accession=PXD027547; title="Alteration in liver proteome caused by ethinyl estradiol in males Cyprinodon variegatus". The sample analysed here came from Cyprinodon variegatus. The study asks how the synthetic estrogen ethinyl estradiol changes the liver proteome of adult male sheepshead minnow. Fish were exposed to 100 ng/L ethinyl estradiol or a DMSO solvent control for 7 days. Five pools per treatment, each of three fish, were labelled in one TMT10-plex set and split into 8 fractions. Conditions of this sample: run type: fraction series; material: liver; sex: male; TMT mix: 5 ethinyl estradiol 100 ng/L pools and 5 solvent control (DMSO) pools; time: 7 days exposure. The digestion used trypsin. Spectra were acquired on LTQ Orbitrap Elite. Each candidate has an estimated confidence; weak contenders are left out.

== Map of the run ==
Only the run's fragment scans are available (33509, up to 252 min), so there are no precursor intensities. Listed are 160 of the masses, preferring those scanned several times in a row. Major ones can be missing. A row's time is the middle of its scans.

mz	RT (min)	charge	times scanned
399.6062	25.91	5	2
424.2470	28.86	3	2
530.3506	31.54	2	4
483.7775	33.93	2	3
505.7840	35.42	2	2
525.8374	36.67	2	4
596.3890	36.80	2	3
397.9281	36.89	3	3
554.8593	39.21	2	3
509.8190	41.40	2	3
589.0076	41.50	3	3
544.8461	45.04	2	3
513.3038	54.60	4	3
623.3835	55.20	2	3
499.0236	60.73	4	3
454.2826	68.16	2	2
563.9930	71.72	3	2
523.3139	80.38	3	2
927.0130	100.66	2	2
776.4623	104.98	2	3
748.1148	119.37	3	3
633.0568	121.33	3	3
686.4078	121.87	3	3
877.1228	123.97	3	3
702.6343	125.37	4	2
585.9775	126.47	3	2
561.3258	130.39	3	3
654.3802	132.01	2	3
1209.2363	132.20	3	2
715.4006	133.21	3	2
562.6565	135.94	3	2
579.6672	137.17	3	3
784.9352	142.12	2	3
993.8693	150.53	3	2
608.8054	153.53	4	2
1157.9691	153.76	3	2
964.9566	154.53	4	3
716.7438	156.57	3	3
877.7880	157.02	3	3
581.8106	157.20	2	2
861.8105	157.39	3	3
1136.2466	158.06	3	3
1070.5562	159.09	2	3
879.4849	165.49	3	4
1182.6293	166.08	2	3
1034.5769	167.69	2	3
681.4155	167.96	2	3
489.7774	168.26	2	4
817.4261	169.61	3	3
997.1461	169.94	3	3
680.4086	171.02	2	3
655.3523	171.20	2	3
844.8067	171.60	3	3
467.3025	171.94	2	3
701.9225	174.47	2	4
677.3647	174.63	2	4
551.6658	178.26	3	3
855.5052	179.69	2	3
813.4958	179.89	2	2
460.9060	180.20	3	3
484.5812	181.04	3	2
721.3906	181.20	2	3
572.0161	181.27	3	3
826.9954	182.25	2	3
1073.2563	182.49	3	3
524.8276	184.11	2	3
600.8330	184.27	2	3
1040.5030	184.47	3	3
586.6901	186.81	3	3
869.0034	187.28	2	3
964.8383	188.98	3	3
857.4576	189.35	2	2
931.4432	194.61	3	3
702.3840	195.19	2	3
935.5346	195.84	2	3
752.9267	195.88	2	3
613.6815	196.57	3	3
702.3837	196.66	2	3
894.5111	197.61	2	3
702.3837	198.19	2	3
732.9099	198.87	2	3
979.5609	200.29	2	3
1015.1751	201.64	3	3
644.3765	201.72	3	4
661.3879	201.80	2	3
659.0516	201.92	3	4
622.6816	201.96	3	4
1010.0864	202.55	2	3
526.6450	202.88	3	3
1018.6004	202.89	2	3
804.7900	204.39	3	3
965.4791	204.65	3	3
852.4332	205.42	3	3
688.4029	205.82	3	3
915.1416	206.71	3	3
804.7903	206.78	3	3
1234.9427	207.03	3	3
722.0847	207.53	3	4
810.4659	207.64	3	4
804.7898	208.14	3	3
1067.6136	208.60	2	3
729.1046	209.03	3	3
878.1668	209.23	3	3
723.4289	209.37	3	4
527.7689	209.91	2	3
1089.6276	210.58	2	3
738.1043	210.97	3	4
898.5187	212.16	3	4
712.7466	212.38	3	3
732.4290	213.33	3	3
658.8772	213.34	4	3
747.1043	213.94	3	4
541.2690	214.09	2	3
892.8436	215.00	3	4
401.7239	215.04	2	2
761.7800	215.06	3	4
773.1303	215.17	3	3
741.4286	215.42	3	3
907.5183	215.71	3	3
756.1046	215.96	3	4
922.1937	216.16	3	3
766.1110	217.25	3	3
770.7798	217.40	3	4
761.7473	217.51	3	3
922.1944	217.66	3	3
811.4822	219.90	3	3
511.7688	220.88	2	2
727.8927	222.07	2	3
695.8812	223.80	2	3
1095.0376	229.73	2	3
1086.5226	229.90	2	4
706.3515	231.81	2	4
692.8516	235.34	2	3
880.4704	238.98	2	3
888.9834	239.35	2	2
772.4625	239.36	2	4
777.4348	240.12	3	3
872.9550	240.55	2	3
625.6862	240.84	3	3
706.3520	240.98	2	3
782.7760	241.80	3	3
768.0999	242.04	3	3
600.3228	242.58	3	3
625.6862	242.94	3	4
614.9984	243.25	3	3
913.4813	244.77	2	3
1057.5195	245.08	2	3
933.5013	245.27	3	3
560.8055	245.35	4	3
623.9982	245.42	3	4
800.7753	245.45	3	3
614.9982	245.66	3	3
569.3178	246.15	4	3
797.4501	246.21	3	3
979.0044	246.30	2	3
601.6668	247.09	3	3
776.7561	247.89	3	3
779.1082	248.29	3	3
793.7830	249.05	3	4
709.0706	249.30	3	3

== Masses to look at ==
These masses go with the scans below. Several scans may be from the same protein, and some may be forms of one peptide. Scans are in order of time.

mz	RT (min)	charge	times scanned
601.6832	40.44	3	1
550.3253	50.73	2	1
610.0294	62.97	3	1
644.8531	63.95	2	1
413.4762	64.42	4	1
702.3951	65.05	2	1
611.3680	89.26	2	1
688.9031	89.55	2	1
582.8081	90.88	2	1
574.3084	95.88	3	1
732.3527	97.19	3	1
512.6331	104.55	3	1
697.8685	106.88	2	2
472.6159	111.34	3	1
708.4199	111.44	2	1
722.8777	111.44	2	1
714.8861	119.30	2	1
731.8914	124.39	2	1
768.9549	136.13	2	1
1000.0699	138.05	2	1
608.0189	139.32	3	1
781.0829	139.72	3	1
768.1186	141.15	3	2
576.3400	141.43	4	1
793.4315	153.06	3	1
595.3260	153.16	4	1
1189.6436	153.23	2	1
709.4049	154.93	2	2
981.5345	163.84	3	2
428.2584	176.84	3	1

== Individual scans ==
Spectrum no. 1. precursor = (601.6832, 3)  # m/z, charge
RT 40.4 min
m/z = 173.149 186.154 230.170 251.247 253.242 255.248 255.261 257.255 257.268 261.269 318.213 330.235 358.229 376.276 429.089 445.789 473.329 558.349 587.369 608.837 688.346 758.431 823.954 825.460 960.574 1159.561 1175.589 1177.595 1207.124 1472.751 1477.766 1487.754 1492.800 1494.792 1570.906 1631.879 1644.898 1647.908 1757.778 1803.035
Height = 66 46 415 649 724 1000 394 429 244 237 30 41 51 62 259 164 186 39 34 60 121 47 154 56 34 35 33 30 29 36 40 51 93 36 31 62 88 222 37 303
Ion assignments: 230.170 is cleaved tag; 330.235 is a1; 358.229 is b1; 376.276 is y1; 473.329 is y2; 558.349 is y6^2; 587.369 is y3; 608.837 is b7^2; 688.346 is b4; 758.431 is y5; 1803.035 is precursor
Possible identities:
1. (+229.16)-QNTDK(+229.16)GNNPK(+229.16) - 0.90
Protein: MPN domain-containing protein (A0A3Q2DZP2)

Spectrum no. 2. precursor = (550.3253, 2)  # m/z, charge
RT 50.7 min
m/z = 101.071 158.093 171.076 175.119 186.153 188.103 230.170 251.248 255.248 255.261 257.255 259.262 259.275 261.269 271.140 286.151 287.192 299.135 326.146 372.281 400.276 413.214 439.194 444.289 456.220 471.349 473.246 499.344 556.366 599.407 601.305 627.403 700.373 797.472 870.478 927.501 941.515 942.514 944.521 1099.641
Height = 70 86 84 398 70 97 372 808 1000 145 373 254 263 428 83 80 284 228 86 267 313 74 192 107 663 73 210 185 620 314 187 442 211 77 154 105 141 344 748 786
Ion assignments: 158.093 is y1-NH3; 175.119 is y1; 230.170 is cleaved tag; 287.192 is b1; 372.281 is a2; 400.276 is b2; 471.349 is a3; 499.344 is b3; 556.366 is b4; 601.305 is y6; 700.373 is y7; 1099.641 is precursor
Possible identities:
1. (+229.16)-GLVGTGPNR - 0.80
2. another sequence or form - 0.20
Protein: Complement factor H-like (A0A3Q2DEX0), if the peptide is right

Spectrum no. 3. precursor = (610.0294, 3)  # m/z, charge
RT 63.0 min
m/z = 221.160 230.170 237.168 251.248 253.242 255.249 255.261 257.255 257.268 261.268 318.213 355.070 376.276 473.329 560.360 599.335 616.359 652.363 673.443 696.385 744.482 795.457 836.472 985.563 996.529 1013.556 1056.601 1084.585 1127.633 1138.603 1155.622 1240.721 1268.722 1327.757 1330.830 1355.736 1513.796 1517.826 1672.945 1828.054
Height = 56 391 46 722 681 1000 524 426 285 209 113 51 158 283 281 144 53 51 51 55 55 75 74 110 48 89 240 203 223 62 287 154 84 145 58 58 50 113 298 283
Ion assignments: 230.170 is cleaved tag; 237.168 is y2^2; 376.276 is y1; 473.329 is y2; 560.360 is y3; 599.335 is b3-NH3; 616.359 is b3; 673.443 is y4; 696.385 is b4-NH3; 744.482 is y5; 795.457 is b5-NH3; 985.563 is a7; 996.529 is b7-NH3; 1013.556 is b7; 1056.601 is a8; 1084.585 is b8; 1127.633 is a9; 1138.603 is b9-NH3; 1155.622 is b9; 1240.721 is a10; 1268.722 is b10; 1327.757 is a11; 1355.736 is b11
Possible identities:
1. (+229.16)-TERPVNSAAISPK(+229.16) - 0.99
Protein: Eukaryotic translation initiation factor 3 subunit I (EIF3I, A0A3Q2D960)

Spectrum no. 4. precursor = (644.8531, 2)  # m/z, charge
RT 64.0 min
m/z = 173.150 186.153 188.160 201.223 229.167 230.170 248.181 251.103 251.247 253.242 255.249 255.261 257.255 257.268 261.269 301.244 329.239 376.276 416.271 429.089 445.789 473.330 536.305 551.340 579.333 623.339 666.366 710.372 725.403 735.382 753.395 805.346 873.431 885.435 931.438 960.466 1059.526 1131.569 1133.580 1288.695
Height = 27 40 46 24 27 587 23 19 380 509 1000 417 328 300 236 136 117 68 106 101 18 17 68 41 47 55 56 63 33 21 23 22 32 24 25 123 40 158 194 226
Ion assignments: 230.170 is cleaved tag; 301.244 is a1; 329.239 is b1; 376.276 is y1; 416.271 is b2; 536.305 is y2; 551.340 is a3; 579.333 is b3; 623.339 is y3; 666.366 is b4; 710.372 is y4; 725.403 is a5; 735.382 is b5-H2O; 753.395 is b5; 873.431 is y5; 960.466 is y6; 1288.695 is precursor
Possible identities:
1. (+229.16)-VSYSSC(+57.02)K(+229.16) - 0.99
Protein: Hexosyltransferase (B3GALT2, A0A3Q2CME7)

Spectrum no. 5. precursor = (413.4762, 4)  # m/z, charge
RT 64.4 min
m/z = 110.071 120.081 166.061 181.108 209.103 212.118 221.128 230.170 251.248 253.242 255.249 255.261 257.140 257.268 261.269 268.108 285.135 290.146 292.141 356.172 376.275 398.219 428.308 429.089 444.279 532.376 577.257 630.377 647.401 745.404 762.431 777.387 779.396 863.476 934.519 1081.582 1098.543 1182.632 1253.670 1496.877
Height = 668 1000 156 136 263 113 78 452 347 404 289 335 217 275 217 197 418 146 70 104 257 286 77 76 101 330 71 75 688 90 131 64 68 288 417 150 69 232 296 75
Ion assignments: 110.071 is imm H; 120.081 is imm F; 181.108 is internal HA-CO; 209.103 is internal HA; 230.170 is cleaved tag; 257.140 is internal FH-CO; 285.135 is internal FH; 356.172 is internal FHA; 376.275 is y1; 398.219 is b3; 532.376 is y2; 630.377 is y3-NH3; 647.401 is y3; 745.404 is y4-NH3; 762.431 is y4; 863.476 is y5; 934.519 is y6; 1081.582 is y7; 1182.632 is y8; 1253.670 is y9
Possible identities:
1. LFHATFATDDRK(+229.16) - 0.99
Protein: Enoyl-CoA hydratase, mitochondrial (A0A3Q2FGB0)

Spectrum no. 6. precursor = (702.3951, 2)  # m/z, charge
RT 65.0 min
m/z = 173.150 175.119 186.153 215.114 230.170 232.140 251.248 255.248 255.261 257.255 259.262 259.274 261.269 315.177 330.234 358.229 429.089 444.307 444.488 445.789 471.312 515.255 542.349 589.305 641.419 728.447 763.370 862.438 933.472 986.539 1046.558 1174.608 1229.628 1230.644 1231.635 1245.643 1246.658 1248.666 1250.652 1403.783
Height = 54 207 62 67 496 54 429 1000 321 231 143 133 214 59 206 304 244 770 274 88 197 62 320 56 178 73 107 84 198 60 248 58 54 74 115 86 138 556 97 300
Ion assignments: 175.119 is y1; 215.114 is y2-NH3; 230.170 is cleaved tag; 232.140 is y2; 330.234 is a1; 358.229 is b1; 471.312 is b2; 515.255 is y5-NH3; 542.349 is b3; 589.305 is y6; 641.419 is b4; 728.447 is b5; 763.370 is y8; 862.438 is y9; 933.472 is y10; 986.539 is b8; 1046.558 is y11; 1403.783 is precursor
Possible identities:
1. (+229.16)-QLAVSSGNSVGR - 0.99
Protein: Delta-1-pyrroline-5-carboxylate synthase (A0A3Q2GMN9)

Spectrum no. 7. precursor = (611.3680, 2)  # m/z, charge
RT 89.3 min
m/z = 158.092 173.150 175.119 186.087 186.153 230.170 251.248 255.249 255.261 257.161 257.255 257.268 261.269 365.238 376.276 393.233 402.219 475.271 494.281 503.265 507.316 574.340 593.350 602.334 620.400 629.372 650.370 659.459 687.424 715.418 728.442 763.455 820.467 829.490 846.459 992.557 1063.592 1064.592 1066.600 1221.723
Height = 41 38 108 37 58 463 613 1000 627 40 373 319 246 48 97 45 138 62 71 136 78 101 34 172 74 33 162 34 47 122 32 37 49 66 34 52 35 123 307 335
Ion assignments: 230.170 is cleaved tag; 376.276 is y1; 402.219 is b2; 475.271 is a3; 503.265 is b3; 507.316 is y2; 574.340 is a4; 602.334 is b4; 620.400 is y3; 687.424 is a5; 715.418 is b5; 846.459 is b6; 1221.723 is precursor
Possible identities:
1. (+229.16)-GDTVLMK(+229.16) - 0.90
Protein: Transitional endoplasmic reticulum ATPase (A0A3Q2CVW5)
Probable second peptide in the scan: (+229.16)-YTVGLGQVR/2 at m/z 611.36, with 175.119 is y1; 494.281 is b2; 593.350 is b3; 629.372 is y6; 650.370 is b4; 728.442 is y7; 763.455 is b5; 829.490 is y8

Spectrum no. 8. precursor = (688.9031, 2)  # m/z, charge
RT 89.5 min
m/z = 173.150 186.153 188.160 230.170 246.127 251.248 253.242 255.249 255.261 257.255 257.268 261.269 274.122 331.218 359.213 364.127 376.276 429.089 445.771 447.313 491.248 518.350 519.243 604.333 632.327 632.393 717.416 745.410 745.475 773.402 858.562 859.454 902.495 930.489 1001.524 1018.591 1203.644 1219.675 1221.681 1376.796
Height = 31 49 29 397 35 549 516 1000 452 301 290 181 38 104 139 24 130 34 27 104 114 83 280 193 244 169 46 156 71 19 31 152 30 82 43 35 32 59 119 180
Ion assignments: 230.170 is cleaved tag; 331.218 is a1; 359.213 is b1; 376.276 is y1; 447.313 is y2; 491.248 is a2; 518.350 is y3; 519.243 is b2; 604.333 is a3; 632.327 is b3; 632.393 is y4; 717.416 is a4; 745.410 is b4; 745.475 is y5; 858.562 is y6; 859.454 is b5; 902.495 is a6; 930.489 is b6; 1001.524 is b7; 1018.591 is y7; 1376.796 is precursor
Possible identities:
1. (+229.16)-EC(+57.02)LINAAK(+229.16) - 0.99
Protein: T-complex protein 1 subunit alpha (A0A3Q2FD16)

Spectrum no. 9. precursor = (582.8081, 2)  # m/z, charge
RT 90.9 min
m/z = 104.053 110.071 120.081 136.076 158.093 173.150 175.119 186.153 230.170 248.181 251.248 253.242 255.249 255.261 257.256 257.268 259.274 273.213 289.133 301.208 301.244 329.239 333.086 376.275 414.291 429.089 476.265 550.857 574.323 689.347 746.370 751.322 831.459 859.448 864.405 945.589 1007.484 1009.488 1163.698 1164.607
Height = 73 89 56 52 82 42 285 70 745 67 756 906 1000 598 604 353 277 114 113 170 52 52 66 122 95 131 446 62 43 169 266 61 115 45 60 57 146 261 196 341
Ion assignments: 104.053 is imm M; 158.093 is y1-NH3; 175.119 is y1; 230.170 is cleaved tag; 273.213 is a1; 289.133 is y2-NH3; 301.208 is b1; 333.086 is internal C(+57.02)DG; 414.291 is b2; 476.265 is y4; 574.323 is b3; 689.347 is b4; 746.370 is b5; 751.322 is y6; 831.459 is a6; 859.448 is b6; 864.405 is y7; 1164.607 is precursor
Possible identities:
1. (+229.16)-ALC(+57.02)DGLMR - 0.99
Protein: Enoyl-CoA hydratase, mitochondrial (A0A3Q2FGB0)

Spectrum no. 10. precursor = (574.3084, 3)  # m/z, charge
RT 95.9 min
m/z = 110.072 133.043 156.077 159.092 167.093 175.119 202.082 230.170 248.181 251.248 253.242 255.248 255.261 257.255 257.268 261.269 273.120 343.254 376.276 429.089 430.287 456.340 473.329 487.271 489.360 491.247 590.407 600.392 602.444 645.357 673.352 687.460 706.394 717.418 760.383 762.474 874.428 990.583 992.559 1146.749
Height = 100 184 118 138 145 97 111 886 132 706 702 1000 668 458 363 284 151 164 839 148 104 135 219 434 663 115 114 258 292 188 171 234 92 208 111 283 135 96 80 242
Ion assignments: no assignments
Possible identities: not identified

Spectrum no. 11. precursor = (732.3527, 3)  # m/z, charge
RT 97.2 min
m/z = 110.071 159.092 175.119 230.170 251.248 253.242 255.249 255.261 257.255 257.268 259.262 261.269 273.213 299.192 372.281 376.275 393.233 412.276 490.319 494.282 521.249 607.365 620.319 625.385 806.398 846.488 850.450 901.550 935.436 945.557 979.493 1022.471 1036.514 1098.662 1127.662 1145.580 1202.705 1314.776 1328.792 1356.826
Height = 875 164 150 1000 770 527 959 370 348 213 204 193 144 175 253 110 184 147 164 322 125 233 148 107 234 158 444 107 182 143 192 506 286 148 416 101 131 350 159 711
Ion assignments: 110.071 is imm H; 159.092 is imm W; 175.119 is y1; 230.170 is cleaved tag; 393.233 is b1; 494.282 is b2; 521.249 is y4; 607.365 is b3; 620.319 is y5; 806.398 is y6; 850.450 is b5; 935.436 is y7; 979.493 is b6; 1022.471 is y8; 1036.514 is b7
Possible identities:
1. (+229.16)-YTIQDEGHSEWVSC(+57.02)VR - 0.99
Protein: Small ribosomal subunit protein RACK1 (A0A3Q2DCN2)

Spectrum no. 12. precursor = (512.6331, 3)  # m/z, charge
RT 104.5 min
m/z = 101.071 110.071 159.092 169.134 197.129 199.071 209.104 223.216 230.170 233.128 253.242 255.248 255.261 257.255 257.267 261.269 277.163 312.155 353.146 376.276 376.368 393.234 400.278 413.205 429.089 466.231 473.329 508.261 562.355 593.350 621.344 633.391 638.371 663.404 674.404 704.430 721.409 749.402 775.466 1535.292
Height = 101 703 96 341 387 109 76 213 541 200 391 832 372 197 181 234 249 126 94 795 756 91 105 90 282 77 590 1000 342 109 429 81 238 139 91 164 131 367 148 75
Ion assignments: 101.071 is imm Q; 230.170 is cleaved tag; 376.276 is y1; 393.234 is b1; 473.329 is y2; 508.261 is b2; 593.350 is a3; 621.344 is b3; 674.404 is y4; 721.409 is a4; 749.402 is b4
Possible identities:
1. (+229.16)-YDLQLSNPK(+229.16) - 0.99
Protein: MPN domain-containing protein (A0A3Q2DZP2)

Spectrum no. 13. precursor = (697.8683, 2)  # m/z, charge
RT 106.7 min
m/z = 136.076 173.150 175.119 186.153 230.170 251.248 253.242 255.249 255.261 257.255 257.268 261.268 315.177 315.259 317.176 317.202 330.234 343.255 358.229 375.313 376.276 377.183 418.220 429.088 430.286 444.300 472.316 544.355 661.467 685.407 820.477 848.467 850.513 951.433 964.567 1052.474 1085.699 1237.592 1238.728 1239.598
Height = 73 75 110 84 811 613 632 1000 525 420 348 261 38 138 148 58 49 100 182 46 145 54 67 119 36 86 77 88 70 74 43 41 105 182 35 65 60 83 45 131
Ion assignments: 136.076 is imm Y; 175.119 is y1; 230.170 is cleaved tag; 315.259 is a1; 343.255 is b1; 418.220 is y3; 444.300 is b2; 685.407 is b5; 820.477 is a6; 848.467 is b6; 951.433 is y8; 1052.474 is y9
Possible identities:
1. (+229.16)-LTPSGYEWGR - 0.90
Protein: MPN domain-containing protein (A0A3Q2DZP2)

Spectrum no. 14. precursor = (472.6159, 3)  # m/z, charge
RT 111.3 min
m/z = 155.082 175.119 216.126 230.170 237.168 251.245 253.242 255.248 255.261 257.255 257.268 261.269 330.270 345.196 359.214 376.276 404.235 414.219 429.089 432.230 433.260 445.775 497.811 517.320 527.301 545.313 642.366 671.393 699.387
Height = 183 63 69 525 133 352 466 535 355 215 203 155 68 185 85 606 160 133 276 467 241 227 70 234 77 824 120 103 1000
Ion assignments: 155.082 is internal PG; 230.170 is cleaved tag; 237.168 is y2^2; 345.196 is b1; 376.276 is y1; 404.235 is a2; 414.219 is b2-H2O; 432.230 is b2; 517.320 is a3; 527.301 is b3-H2O; 545.313 is b3; 642.366 is b4; 671.393 is a5; 699.387 is b5
Possible identities:
1. (+229.16)-DSLPGPFPK(+229.16) - 0.99
Protein: NADH dehydrogenase [ubiquinone] 1 beta subcomplex subunit 8, mitochondrial (A0A3Q2CFJ2)

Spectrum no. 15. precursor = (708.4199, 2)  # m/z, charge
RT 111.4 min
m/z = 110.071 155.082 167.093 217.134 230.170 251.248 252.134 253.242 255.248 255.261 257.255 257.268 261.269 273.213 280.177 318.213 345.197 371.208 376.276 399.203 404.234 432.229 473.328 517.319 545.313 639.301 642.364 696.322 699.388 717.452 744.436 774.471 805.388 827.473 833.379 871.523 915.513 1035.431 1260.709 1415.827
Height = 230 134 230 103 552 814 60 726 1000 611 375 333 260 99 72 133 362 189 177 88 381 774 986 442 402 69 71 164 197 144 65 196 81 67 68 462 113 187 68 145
The same neutral mass as scan 14, at another charge and at about the same time. The peaks in common include that scan's b1, b2, b3, b4, b5 and y1.
Ion assignments: 230.170 is cleaved tag; 252.134 is internal PGP; 345.197 is b1; 376.276 is y1; 399.203 is internal PGPF; 404.234 is a2; 432.229 is b2; 473.328 is y2; 517.319 is a3; 545.313 is b3; 642.364 is b4; 699.388 is b5; 717.452 is y4; 774.471 is y5; 871.523 is y6; 1415.827 is precursor
Possible identities:
1. (+229.16)-DSLPGPFPK(+229.16) - 0.99
Protein: NADH dehydrogenase [ubiquinone] 1 beta subcomplex subunit 8, mitochondrial (A0A3Q2CFJ2)

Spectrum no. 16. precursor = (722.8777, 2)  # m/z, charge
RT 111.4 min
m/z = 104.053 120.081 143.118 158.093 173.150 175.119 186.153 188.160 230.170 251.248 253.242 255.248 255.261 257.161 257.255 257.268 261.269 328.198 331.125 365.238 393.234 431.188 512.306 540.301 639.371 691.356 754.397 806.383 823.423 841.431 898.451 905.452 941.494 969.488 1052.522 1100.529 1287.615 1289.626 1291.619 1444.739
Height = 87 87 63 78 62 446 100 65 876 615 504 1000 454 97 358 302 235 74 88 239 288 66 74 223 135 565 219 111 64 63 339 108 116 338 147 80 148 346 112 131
Ion assignments: 104.053 is imm M; 120.081 is imm F; 158.093 is y1-NH3; 175.119 is y1; 230.170 is cleaved tag; 257.161 is y2-NH3; 328.198 is y3-NH3; 331.125 is internal DSGA; 365.238 is a1; 393.234 is b1; 512.306 is a2; 540.301 is b2; 639.371 is b3; 691.356 is y7; 754.397 is b4; 806.383 is y8; 823.423 is b5-H2O; 841.431 is b5; 898.451 is b6; 905.452 is y9; 941.494 is a7; 969.488 is b7; 1052.522 is y10; 1100.529 is b8; 1444.739 is precursor
Possible identities:
1. (+229.16)-YFVDSGAMAVR - 0.99
Protein: T-complex protein 1 subunit alpha (A0A3Q2FD16)

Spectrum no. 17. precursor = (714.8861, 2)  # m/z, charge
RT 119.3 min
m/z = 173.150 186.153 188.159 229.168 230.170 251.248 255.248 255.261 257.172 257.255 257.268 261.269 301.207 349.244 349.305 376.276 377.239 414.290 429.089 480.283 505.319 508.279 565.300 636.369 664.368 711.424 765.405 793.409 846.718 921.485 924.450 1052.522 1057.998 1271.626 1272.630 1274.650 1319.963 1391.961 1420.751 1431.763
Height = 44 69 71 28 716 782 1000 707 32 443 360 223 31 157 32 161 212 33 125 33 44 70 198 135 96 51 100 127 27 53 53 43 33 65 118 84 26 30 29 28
Ion assignments: 230.170 is cleaved tag; 349.244 is a1; 376.276 is y1; 377.239 is b1; 480.283 is a2; 505.319 is y2; 508.279 is b2; 565.300 is b3; 636.369 is a4; 664.368 is b4; 765.405 is y4; 793.409 is b5; 921.485 is y6; 924.450 is b6; 1052.522 is y7
Possible identities:
1. (+229.16)-FMGVEMEK(+229.16) - 0.99
Protein: Uncharacterized protein (A0A3Q2DHV5)

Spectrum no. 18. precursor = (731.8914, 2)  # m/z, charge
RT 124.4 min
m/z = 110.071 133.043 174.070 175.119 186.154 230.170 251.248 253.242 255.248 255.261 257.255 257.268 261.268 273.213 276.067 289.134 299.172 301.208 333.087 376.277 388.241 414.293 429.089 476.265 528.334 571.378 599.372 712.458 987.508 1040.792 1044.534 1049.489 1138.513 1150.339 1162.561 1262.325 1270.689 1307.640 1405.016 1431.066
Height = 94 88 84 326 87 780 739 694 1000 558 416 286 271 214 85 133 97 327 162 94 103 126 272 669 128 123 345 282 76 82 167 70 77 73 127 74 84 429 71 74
Compared with scan 9, this peptide measures about 298.17 Da heavier. Shared peaks include scan 9's b1, b2, y1 and y4. Moved by the same mass: that scan's b4 to 987.508 (b7 here), b5 to 1044.534 (b8 here), y6 to 1049.489 (y9 here), y7 to 1162.561 (y10 here).
Ion assignments: 133.043 is imm C(cam); 175.119 is y1; 230.170 is cleaved tag; 273.213 is a1; 289.134 is y2-NH3; 299.172 is internal LNA; 301.208 is b1; 333.087 is internal C(+57.02)DG; 414.293 is b2; 476.265 is y4; 528.334 is b3; 571.378 is a4; 599.372 is b4; 712.458 is b5; 987.508 is b7; 1044.534 is b8; 1049.489 is y9; 1162.561 is y10
Possible identities:
1. (+229.16)-ALNALC(+57.02)DGLMR - 0.99
Protein: Enoyl-CoA hydratase, mitochondrial (A0A3Q2FGB0)

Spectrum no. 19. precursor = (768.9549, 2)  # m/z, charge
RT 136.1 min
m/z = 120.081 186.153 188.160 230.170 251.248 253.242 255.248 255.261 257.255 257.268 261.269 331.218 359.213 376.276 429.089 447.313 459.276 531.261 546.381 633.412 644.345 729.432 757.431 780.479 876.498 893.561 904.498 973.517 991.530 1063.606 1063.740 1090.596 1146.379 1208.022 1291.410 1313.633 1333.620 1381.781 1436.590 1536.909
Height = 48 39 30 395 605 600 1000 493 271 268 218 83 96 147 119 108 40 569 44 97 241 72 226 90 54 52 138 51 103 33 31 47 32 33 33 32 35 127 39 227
Ion assignments: 120.081 is imm F; 230.170 is cleaved tag; 331.218 is a1; 359.213 is b1; 376.276 is y1; 447.313 is y2; 531.261 is b3; 546.381 is y3; 633.412 is y4; 644.345 is b4; 729.432 is a5; 757.431 is b5; 780.479 is y5; 876.498 is a6; 893.561 is y6; 904.498 is b6; 973.517 is b7-H2O; 991.530 is b7; 1090.596 is b8; 1536.909 is precursor
Possible identities:
1. (+229.16)-EGDLLFSVAK(+229.16) - 0.99
Protein: Eukaryotic translation initiation factor 3 subunit I (EIF3I, A0A3Q2D960)

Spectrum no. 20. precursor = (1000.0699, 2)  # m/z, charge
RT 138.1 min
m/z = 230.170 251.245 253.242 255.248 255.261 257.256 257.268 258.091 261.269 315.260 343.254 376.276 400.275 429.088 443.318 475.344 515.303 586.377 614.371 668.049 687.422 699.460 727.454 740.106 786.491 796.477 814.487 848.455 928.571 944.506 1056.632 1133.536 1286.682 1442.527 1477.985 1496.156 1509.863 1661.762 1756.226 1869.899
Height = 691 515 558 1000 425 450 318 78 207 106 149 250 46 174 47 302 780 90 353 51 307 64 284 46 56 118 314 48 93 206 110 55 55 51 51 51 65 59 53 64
Ion assignments: 230.170 is cleaved tag; 315.260 is a1; 343.254 is b1; 376.276 is y1; 400.275 is b2; 475.344 is y2; 515.303 is b3; 586.377 is a4; 614.371 is b4; 687.422 is y4; 699.460 is a5; 727.454 is b5; 786.491 is a6; 796.477 is b6-H2O; 814.487 is b6; 944.506 is y6
Possible identities:
1. (+229.16)-LGDVISIQPC(+57.02)PDVK(+229.16) - 0.99
Protein: Transitional endoplasmic reticulum ATPase (A0A3Q2CVW5)

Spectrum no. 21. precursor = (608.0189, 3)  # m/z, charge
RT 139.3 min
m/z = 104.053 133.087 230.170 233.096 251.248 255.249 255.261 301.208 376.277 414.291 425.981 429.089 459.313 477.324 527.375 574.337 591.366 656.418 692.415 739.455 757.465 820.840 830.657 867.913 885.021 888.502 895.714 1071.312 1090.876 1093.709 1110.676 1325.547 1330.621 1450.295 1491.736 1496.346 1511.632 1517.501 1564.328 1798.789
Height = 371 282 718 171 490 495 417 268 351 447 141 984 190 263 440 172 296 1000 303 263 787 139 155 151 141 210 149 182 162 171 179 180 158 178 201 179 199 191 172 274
Ion assignments: 104.053 is imm M; 230.170 is cleaved tag; 233.096 is internal TM; 301.208 is b1; 376.277 is y1; 414.291 is b2; 459.313 is y2-H2O; 477.324 is y2; 527.375 is b3; 574.337 is y3-NH3; 591.366 is y3; 656.418 is b4; 692.415 is y4; 739.455 is b5-H2O; 757.465 is b5; 888.502 is b6
Possible identities:
1. (+229.16)-ALLETMELTNTK(+229.16) - 0.99
Protein: Neutral alpha-glucosidase AB (A0A3Q2CWG7)

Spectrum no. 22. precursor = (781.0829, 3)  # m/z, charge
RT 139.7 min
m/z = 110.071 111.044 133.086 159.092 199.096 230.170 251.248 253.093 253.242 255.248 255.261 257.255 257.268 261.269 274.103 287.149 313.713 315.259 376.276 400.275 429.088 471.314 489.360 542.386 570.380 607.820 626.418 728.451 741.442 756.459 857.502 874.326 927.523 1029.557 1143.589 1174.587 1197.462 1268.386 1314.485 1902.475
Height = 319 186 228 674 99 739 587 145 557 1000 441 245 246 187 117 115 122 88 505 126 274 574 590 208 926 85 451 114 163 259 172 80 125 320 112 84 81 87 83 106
Ion assignments: 110.071 is imm H; 159.092 is imm W; 230.170 is cleaved tag; 253.093 is internal DH; 274.103 is internal TGD; 313.713 is y3^2; 315.259 is a1; 376.276 is y1; 400.275 is b2; 471.314 is b3; 489.360 is y2; 542.386 is a4; 570.380 is b4; 626.418 is y3; 741.442 is y4; 756.459 is b5; 857.502 is b6; 927.523 is y5; 1029.557 is b8; 1143.589 is b9
Possible identities:
1. (+229.16)-LGAVWTGDNAAEWDHLK(+229.16) - 0.99
Protein: Neutral alpha-glucosidase AB (A0A3Q2CWG7)

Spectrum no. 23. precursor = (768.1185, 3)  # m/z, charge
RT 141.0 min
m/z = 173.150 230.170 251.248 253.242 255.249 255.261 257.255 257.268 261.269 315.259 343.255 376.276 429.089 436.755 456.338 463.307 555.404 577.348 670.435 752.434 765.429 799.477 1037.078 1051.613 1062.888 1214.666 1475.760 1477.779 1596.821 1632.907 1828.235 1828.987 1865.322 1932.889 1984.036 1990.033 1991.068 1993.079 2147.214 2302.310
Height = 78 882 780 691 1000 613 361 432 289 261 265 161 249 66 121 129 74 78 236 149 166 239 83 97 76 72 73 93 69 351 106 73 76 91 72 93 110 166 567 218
Ion assignments: 230.170 is cleaved tag; 315.259 is a1; 343.255 is b1; 376.276 is y1; 456.338 is b2; 463.307 is y2; 555.404 is b3; 577.348 is y3; 670.435 is b4; 752.434 is y11^2; 765.429 is y5; 799.477 is b5; 1632.907 is y12; 1828.987 is y14-H2O
Possible identities:
1. (+229.16)-IIVDELRQEVISTNSK(+229.16) - 0.99
Protein: Small ribosomal subunit protein RACK1 (A0A3Q2DCN2)

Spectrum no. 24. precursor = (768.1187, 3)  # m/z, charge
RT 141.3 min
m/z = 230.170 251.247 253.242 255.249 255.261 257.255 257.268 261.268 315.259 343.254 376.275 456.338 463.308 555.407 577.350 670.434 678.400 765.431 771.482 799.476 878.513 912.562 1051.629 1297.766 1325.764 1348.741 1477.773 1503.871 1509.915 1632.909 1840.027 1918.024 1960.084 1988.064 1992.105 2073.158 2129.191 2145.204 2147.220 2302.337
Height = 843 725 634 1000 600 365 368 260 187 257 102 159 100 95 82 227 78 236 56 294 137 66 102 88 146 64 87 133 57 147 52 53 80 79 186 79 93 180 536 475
The same precursor as scan 23 and at about the same time. Recurring here: scan 23's b3, b4, b5, y1, y2, y3, y5 and y12.
Ion assignments: 230.170 is cleaved tag; 315.259 is a1; 343.254 is b1; 376.275 is y1; 456.338 is b2; 463.308 is y2; 555.407 is b3; 577.350 is y3; 670.434 is b4; 678.400 is y4; 765.431 is y5; 771.482 is a5; 799.476 is b5; 878.513 is y6; 912.562 is b6; 1051.629 is b7-NH3; 1297.766 is a9; 1325.764 is b9; 1503.871 is y11; 1632.909 is y12; 1840.027 is b14; 1960.084 is y15; 2302.337 is precursor
Possible identities:
1. (+229.16)-IIVDELRQEVISTNSK(+229.16) - 0.99
Protein: Small ribosomal subunit protein RACK1 (A0A3Q2DCN2)

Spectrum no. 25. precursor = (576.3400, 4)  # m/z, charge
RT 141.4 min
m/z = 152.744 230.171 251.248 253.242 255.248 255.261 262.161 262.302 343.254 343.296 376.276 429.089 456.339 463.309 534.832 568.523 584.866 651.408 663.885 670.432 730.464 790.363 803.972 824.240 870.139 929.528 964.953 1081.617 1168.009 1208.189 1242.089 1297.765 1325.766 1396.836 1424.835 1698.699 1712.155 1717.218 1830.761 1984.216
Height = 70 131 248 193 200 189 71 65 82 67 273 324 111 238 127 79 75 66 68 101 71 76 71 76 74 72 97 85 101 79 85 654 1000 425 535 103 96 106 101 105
Same neutral mass as scan 23, in a different charge state and at about the same time. Shared peaks include scan 23's b1, b2, b4, y1 and y2.
Ion assignments: 230.171 is cleaved tag; 343.254 is b1; 376.276 is y1; 456.339 is b2; 463.309 is y2; 534.832 is b7^2; 670.432 is b4; 803.972 is b12-H2O^2; 1297.765 is a9; 1325.766 is b9; 1396.836 is a10; 1424.835 is b10
Possible identities:
1. (+229.16)-IIVDELRQEVISTNSK(+229.16) - 0.99
Protein: Small ribosomal subunit protein RACK1 (A0A3Q2DCN2)

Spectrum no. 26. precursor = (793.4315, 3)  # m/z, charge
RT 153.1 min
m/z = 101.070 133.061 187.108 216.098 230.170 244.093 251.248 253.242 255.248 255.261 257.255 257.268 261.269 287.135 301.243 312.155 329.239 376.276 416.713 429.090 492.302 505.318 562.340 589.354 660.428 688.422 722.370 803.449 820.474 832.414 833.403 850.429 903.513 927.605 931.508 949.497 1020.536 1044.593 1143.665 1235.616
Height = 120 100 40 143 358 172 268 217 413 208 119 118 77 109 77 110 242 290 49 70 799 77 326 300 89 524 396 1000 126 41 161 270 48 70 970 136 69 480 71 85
Ion assignments: 101.070 is imm Q; 187.108 is internal VS; 216.098 is internal SQ; 230.170 is cleaved tag; 244.093 is internal DQ; 287.135 is internal SQA; 301.243 is a1; 312.155 is internal PVD; 329.239 is b1; 376.276 is y1; 416.713 is y5-H2O^2; 492.302 is b2; 505.318 is y2; 562.340 is y3; 589.354 is b3; 660.428 is a4; 688.422 is b4; 722.370 is y4; 803.449 is b5; 832.414 is y5-H2O; 833.403 is y5-NH3; 850.429 is y5; 903.513 is a6; 931.508 is b6; 949.497 is y6; 1020.536 is y7; 1044.593 is b7; 1143.665 is b8; 1235.616 is y9
Possible identities:
1. (+229.16)-VYPVDQLVSQAVQC(+57.02)GEK(+229.16) - 0.99
Protein: Enoyl-CoA hydratase, mitochondrial (A0A3Q2FGB0)

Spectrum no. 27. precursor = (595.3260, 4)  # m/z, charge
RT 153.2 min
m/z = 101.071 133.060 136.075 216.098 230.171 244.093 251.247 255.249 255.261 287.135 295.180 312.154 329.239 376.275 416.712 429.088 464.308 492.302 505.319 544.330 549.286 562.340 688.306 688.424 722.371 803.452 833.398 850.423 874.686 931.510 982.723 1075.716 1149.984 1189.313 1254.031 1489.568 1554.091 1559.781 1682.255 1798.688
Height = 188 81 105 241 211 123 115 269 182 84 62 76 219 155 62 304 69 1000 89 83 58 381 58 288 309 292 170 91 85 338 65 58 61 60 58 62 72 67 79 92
The same neutral mass as scan 26, in a different charge state and at about the same time. Recurring here: that scan's b4, b5, b6, y1, y2, y3, y4 and y5.
Ion assignments: 101.071 is imm Q; 136.075 is imm Y; 216.098 is internal SQ; 230.171 is cleaved tag; 244.093 is internal DQ; 287.135 is internal SQA; 312.154 is internal PVD; 329.239 is b1; 376.275 is y1; 416.712 is y5-H2O^2; 464.308 is a2; 492.302 is b2; 505.319 is y2; 544.330 is y3-H2O; 562.340 is y3; 688.424 is b4; 722.371 is y4; 803.452 is b5; 833.398 is y5-NH3; 850.423 is y5; 931.510 is b6
Possible identities:
1. (+229.16)-VYPVDQLVSQAVQC(+57.02)GEK(+229.16) - 0.99
Protein: Enoyl-CoA hydratase, mitochondrial (A0A3Q2FGB0)

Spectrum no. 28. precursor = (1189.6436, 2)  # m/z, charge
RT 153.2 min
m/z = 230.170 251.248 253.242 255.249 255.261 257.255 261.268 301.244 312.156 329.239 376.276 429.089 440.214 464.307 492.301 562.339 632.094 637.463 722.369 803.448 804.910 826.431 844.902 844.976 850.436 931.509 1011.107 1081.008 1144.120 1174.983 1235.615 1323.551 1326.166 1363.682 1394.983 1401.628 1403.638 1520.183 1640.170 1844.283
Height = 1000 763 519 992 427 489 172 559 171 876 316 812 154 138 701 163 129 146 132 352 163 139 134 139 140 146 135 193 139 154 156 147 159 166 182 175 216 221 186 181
The same neutral mass as scan 26, at another charge and at about the same time. Recurring here: scan 26's b2, b5, b6, y1, y3, y4, y5 and y9.
Ion assignments: 230.170 is cleaved tag; 301.244 is a1; 312.156 is internal PVD; 329.239 is b1; 376.276 is y1; 440.214 is internal PVDQ; 464.307 is a2; 492.301 is b2; 562.339 is y3; 722.369 is y4; 803.448 is b5; 850.436 is y5; 931.509 is b6; 1235.615 is y9
Possible identities:
1. (+229.16)-VYPVDQLVSQAVQC(+57.02)GEK(+229.16) - 0.99
Protein: Enoyl-CoA hydratase, mitochondrial (A0A3Q2FGB0)

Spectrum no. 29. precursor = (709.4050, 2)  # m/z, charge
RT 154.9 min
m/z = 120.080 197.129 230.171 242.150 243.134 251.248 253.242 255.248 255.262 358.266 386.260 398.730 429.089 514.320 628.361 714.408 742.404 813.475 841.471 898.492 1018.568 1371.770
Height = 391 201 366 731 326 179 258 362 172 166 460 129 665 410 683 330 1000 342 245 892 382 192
Ion assignments: 120.080 is imm F; 230.171 is cleaved tag; 242.150 is y2-H2O; 243.134 is y2-NH3; 358.266 is a2; 386.260 is b2; 514.320 is b3; 628.361 is b4; 714.408 is a5; 742.404 is b5; 813.475 is a6; 841.471 is b6; 898.492 is b7
Possible identities:
1. (+229.16)-GVQNNVGFIQL - 0.99
Protein: Enoyl-CoA hydratase, mitochondrial (A0A3Q2FGB0)

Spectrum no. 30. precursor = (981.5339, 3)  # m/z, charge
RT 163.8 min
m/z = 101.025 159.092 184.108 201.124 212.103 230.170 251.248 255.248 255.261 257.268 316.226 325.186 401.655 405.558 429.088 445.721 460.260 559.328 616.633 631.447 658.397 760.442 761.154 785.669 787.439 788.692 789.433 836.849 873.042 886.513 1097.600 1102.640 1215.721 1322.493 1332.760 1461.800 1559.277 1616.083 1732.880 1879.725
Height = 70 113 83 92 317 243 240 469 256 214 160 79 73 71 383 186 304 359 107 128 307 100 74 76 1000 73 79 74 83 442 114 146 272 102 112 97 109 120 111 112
Ion assignments: 159.092 is imm W; 184.108 is internal PN-CO; 201.124 is internal TV; 212.103 is internal PN; 230.170 is cleaved tag; 316.226 is y3^2; 325.186 is internal PNI; 460.260 is b2; 559.328 is b3; 631.447 is y3; 658.397 is b4; 787.439 is b5; 886.513 is b6; 1097.600 is b8; 1102.640 is y8; 1215.721 is y9
Possible identities:
1. (+229.16)-ETVVEVPNITWDDIGGLEDVK(+229.16)R - 0.90
Protein: Transitional endoplasmic reticulum ATPase (A0A3Q2CVW5)

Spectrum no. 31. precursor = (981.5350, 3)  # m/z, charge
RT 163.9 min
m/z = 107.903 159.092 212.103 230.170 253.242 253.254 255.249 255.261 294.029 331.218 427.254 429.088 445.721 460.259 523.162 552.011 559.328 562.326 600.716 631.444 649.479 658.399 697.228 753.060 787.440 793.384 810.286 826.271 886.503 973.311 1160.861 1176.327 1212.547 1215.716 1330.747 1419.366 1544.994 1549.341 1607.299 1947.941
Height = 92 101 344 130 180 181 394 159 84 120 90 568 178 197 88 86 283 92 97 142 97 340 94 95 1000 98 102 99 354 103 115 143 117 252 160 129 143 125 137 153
Same precursor as scan 30 and at about the same time. Shared peaks include scan 30's b2, b3, b4, b5, b6, y3 and y9.
Ion assignments: 159.092 is imm W; 230.170 is cleaved tag; 331.218 is a1; 427.254 is internal VVEV; 460.259 is b2; 559.328 is b3; 631.444 is y3; 658.399 is b4; 787.440 is b5; 886.503 is b6; 1215.716 is y9; 1330.747 is y10
Possible identities:
1. (+229.16)-ETVVEVPNITWDDIGGLEDVK(+229.16)R - 0.85
2. another sequence or form - 0.15
Protein: Transitional endoplasmic reticulum ATPase (A0A3Q2CVW5)

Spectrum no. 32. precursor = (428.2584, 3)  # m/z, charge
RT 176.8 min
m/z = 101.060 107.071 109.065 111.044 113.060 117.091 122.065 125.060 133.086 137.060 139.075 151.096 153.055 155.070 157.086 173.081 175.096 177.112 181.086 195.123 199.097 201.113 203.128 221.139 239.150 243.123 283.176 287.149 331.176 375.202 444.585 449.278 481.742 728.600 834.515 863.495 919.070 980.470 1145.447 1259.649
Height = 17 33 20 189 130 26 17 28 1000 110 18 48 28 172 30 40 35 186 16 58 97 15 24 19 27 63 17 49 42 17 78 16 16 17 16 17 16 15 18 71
Ion assignments: no assignments
Possible identities: no confident match

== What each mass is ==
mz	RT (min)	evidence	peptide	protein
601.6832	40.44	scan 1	(+229.16)-QNTDK(+229.16)GNNPK(+229.16)	MPN domain-containing protein (A0A3Q2DZP2)
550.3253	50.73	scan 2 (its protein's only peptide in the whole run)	(+229.16)-GLVGTGPNR (uncertain)	Complement factor H-like (A0A3Q2DEX0), if the peptide is right (rests on one peptide)
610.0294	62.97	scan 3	(+229.16)-TERPVNSAAISPK(+229.16)	EIF3I
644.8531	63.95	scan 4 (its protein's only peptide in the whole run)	(+229.16)-VSYSSC(+57.02)K(+229.16)	B3GALT2 (rests on one peptide)
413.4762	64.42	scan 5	LFHATFATDDRK(+229.16)	Enoyl-CoA hydratase, mitochondrial (A0A3Q2FGB0)
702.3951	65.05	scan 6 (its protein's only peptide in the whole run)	(+229.16)-QLAVSSGNSVGR	Delta-1-pyrroline-5-carboxylate synthase (A0A3Q2GMN9) (rests on one peptide)
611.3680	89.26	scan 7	(+229.16)-GDTVLMK(+229.16)	Transitional endoplasmic reticulum ATPase (A0A3Q2CVW5)
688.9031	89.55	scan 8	(+229.16)-EC(+57.02)LINAAK(+229.16)	T-complex protein 1 subunit alpha (A0A3Q2FD16)
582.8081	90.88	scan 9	(+229.16)-ALC(+57.02)DGLMR	Enoyl-CoA hydratase, mitochondrial (A0A3Q2FGB0)
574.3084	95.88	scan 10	unknown	-
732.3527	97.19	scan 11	(+229.16)-YTIQDEGHSEWVSC(+57.02)VR	Small ribosomal subunit protein RACK1 (A0A3Q2DCN2)
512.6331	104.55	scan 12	(+229.16)-YDLQLSNPK(+229.16)	MPN domain-containing protein (A0A3Q2DZP2)
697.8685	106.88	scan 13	(+229.16)-LTPSGYEWGR	MPN domain-containing protein (A0A3Q2DZP2)
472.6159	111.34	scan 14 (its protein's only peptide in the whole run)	(+229.16)-DSLPGPFPK(+229.16)	NADH dehydrogenase [ubiquinone] 1 beta subcomplex subunit 8, mitochondrial (A0A3Q2CFJ2) (rests on one peptide)
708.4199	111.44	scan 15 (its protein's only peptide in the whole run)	(+229.16)-DSLPGPFPK(+229.16)	NADH dehydrogenase [ubiquinone] 1 beta subcomplex subunit 8, mitochondrial (A0A3Q2CFJ2) (rests on one peptide)
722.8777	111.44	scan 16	(+229.16)-YFVDSGAMAVR	T-complex protein 1 subunit alpha (A0A3Q2FD16)
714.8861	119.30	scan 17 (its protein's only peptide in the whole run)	(+229.16)-FMGVEMEK(+229.16)	Uncharacterized protein (A0A3Q2DHV5) (rests on one peptide)
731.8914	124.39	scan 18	(+229.16)-ALNALC(+57.02)DGLMR	Enoyl-CoA hydratase, mitochondrial (A0A3Q2FGB0)
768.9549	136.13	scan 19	(+229.16)-EGDLLFSVAK(+229.16)	EIF3I
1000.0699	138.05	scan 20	(+229.16)-LGDVISIQPC(+57.02)PDVK(+229.16)	Transitional endoplasmic reticulum ATPase (A0A3Q2CVW5)
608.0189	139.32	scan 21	(+229.16)-ALLETMELTNTK(+229.16)	Neutral alpha-glucosidase AB (A0A3Q2CWG7)
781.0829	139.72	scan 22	(+229.16)-LGAVWTGDNAAEWDHLK(+229.16)	Neutral alpha-glucosidase AB (A0A3Q2CWG7)
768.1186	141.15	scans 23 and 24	(+229.16)-IIVDELRQEVISTNSK(+229.16)	Small ribosomal subunit protein RACK1 (A0A3Q2DCN2)
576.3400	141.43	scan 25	(+229.16)-IIVDELRQEVISTNSK(+229.16)	Small ribosomal subunit protein RACK1 (A0A3Q2DCN2)
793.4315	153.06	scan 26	(+229.16)-VYPVDQLVSQAVQC(+57.02)GEK(+229.16)	Enoyl-CoA hydratase, mitochondrial (A0A3Q2FGB0)
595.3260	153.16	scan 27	(+229.16)-VYPVDQLVSQAVQC(+57.02)GEK(+229.16)	Enoyl-CoA hydratase, mitochondrial (A0A3Q2FGB0)
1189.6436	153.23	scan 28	(+229.16)-VYPVDQLVSQAVQC(+57.02)GEK(+229.16)	Enoyl-CoA hydratase, mitochondrial (A0A3Q2FGB0)
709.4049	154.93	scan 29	(+229.16)-GVQNNVGFIQL	Enoyl-CoA hydratase, mitochondrial (A0A3Q2FGB0)
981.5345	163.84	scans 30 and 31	(+229.16)-ETVVEVPNITWDDIGGLEDVK(+229.16)R	Transitional endoplasmic reticulum ATPase (A0A3Q2CVW5)
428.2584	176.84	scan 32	unknown	-

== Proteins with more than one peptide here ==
- Scans 1, 12 and 13: 3 peptides of MPN domain-containing protein (A0A3Q2DZP2). These scans cover residues 217-236 and 281-289 of its 322 residues.
- Scans 3 and 19: 2 peptides of Eukaryotic translation initiation factor 3 subunit I (EIF3I, A0A3Q2D960). These scans cover residues 21-30 and 228-240 of its 325 residues.
- Scans 5, 9, 18, 26, 27, 28 and 29: 5 peptides of Enoyl-CoA hydratase, mitochondrial (A0A3Q2FGB0). These scans cover residues 43-53, 58-68, 213-229 and 263-274 of its 291 residues.
- Scans 7, 20, 30 and 31: 3 peptides of Transitional endoplasmic reticulum ATPase (A0A3Q2CVW5). These scans cover residues 54-60, 96-109 and 466-487 of its 806 residues.
- Scans 8 and 16: 2 peptides of T-complex protein 1 subunit alpha (A0A3Q2FD16). These scans cover residues 149-156 and 302-312 of its 558 residues.
- Scans 11, 23, 24 and 25: 2 peptides of Small ribosomal subunit protein RACK1 (A0A3Q2DCN2). These scans cover residues 140-155 and 265-280 of its 317 residues.
- Scans 21 and 22: 2 peptides of Neutral alpha-glucosidase AB (A0A3Q2CWG7). These scans cover residues 55-66 and 619-635 of its 951 residues.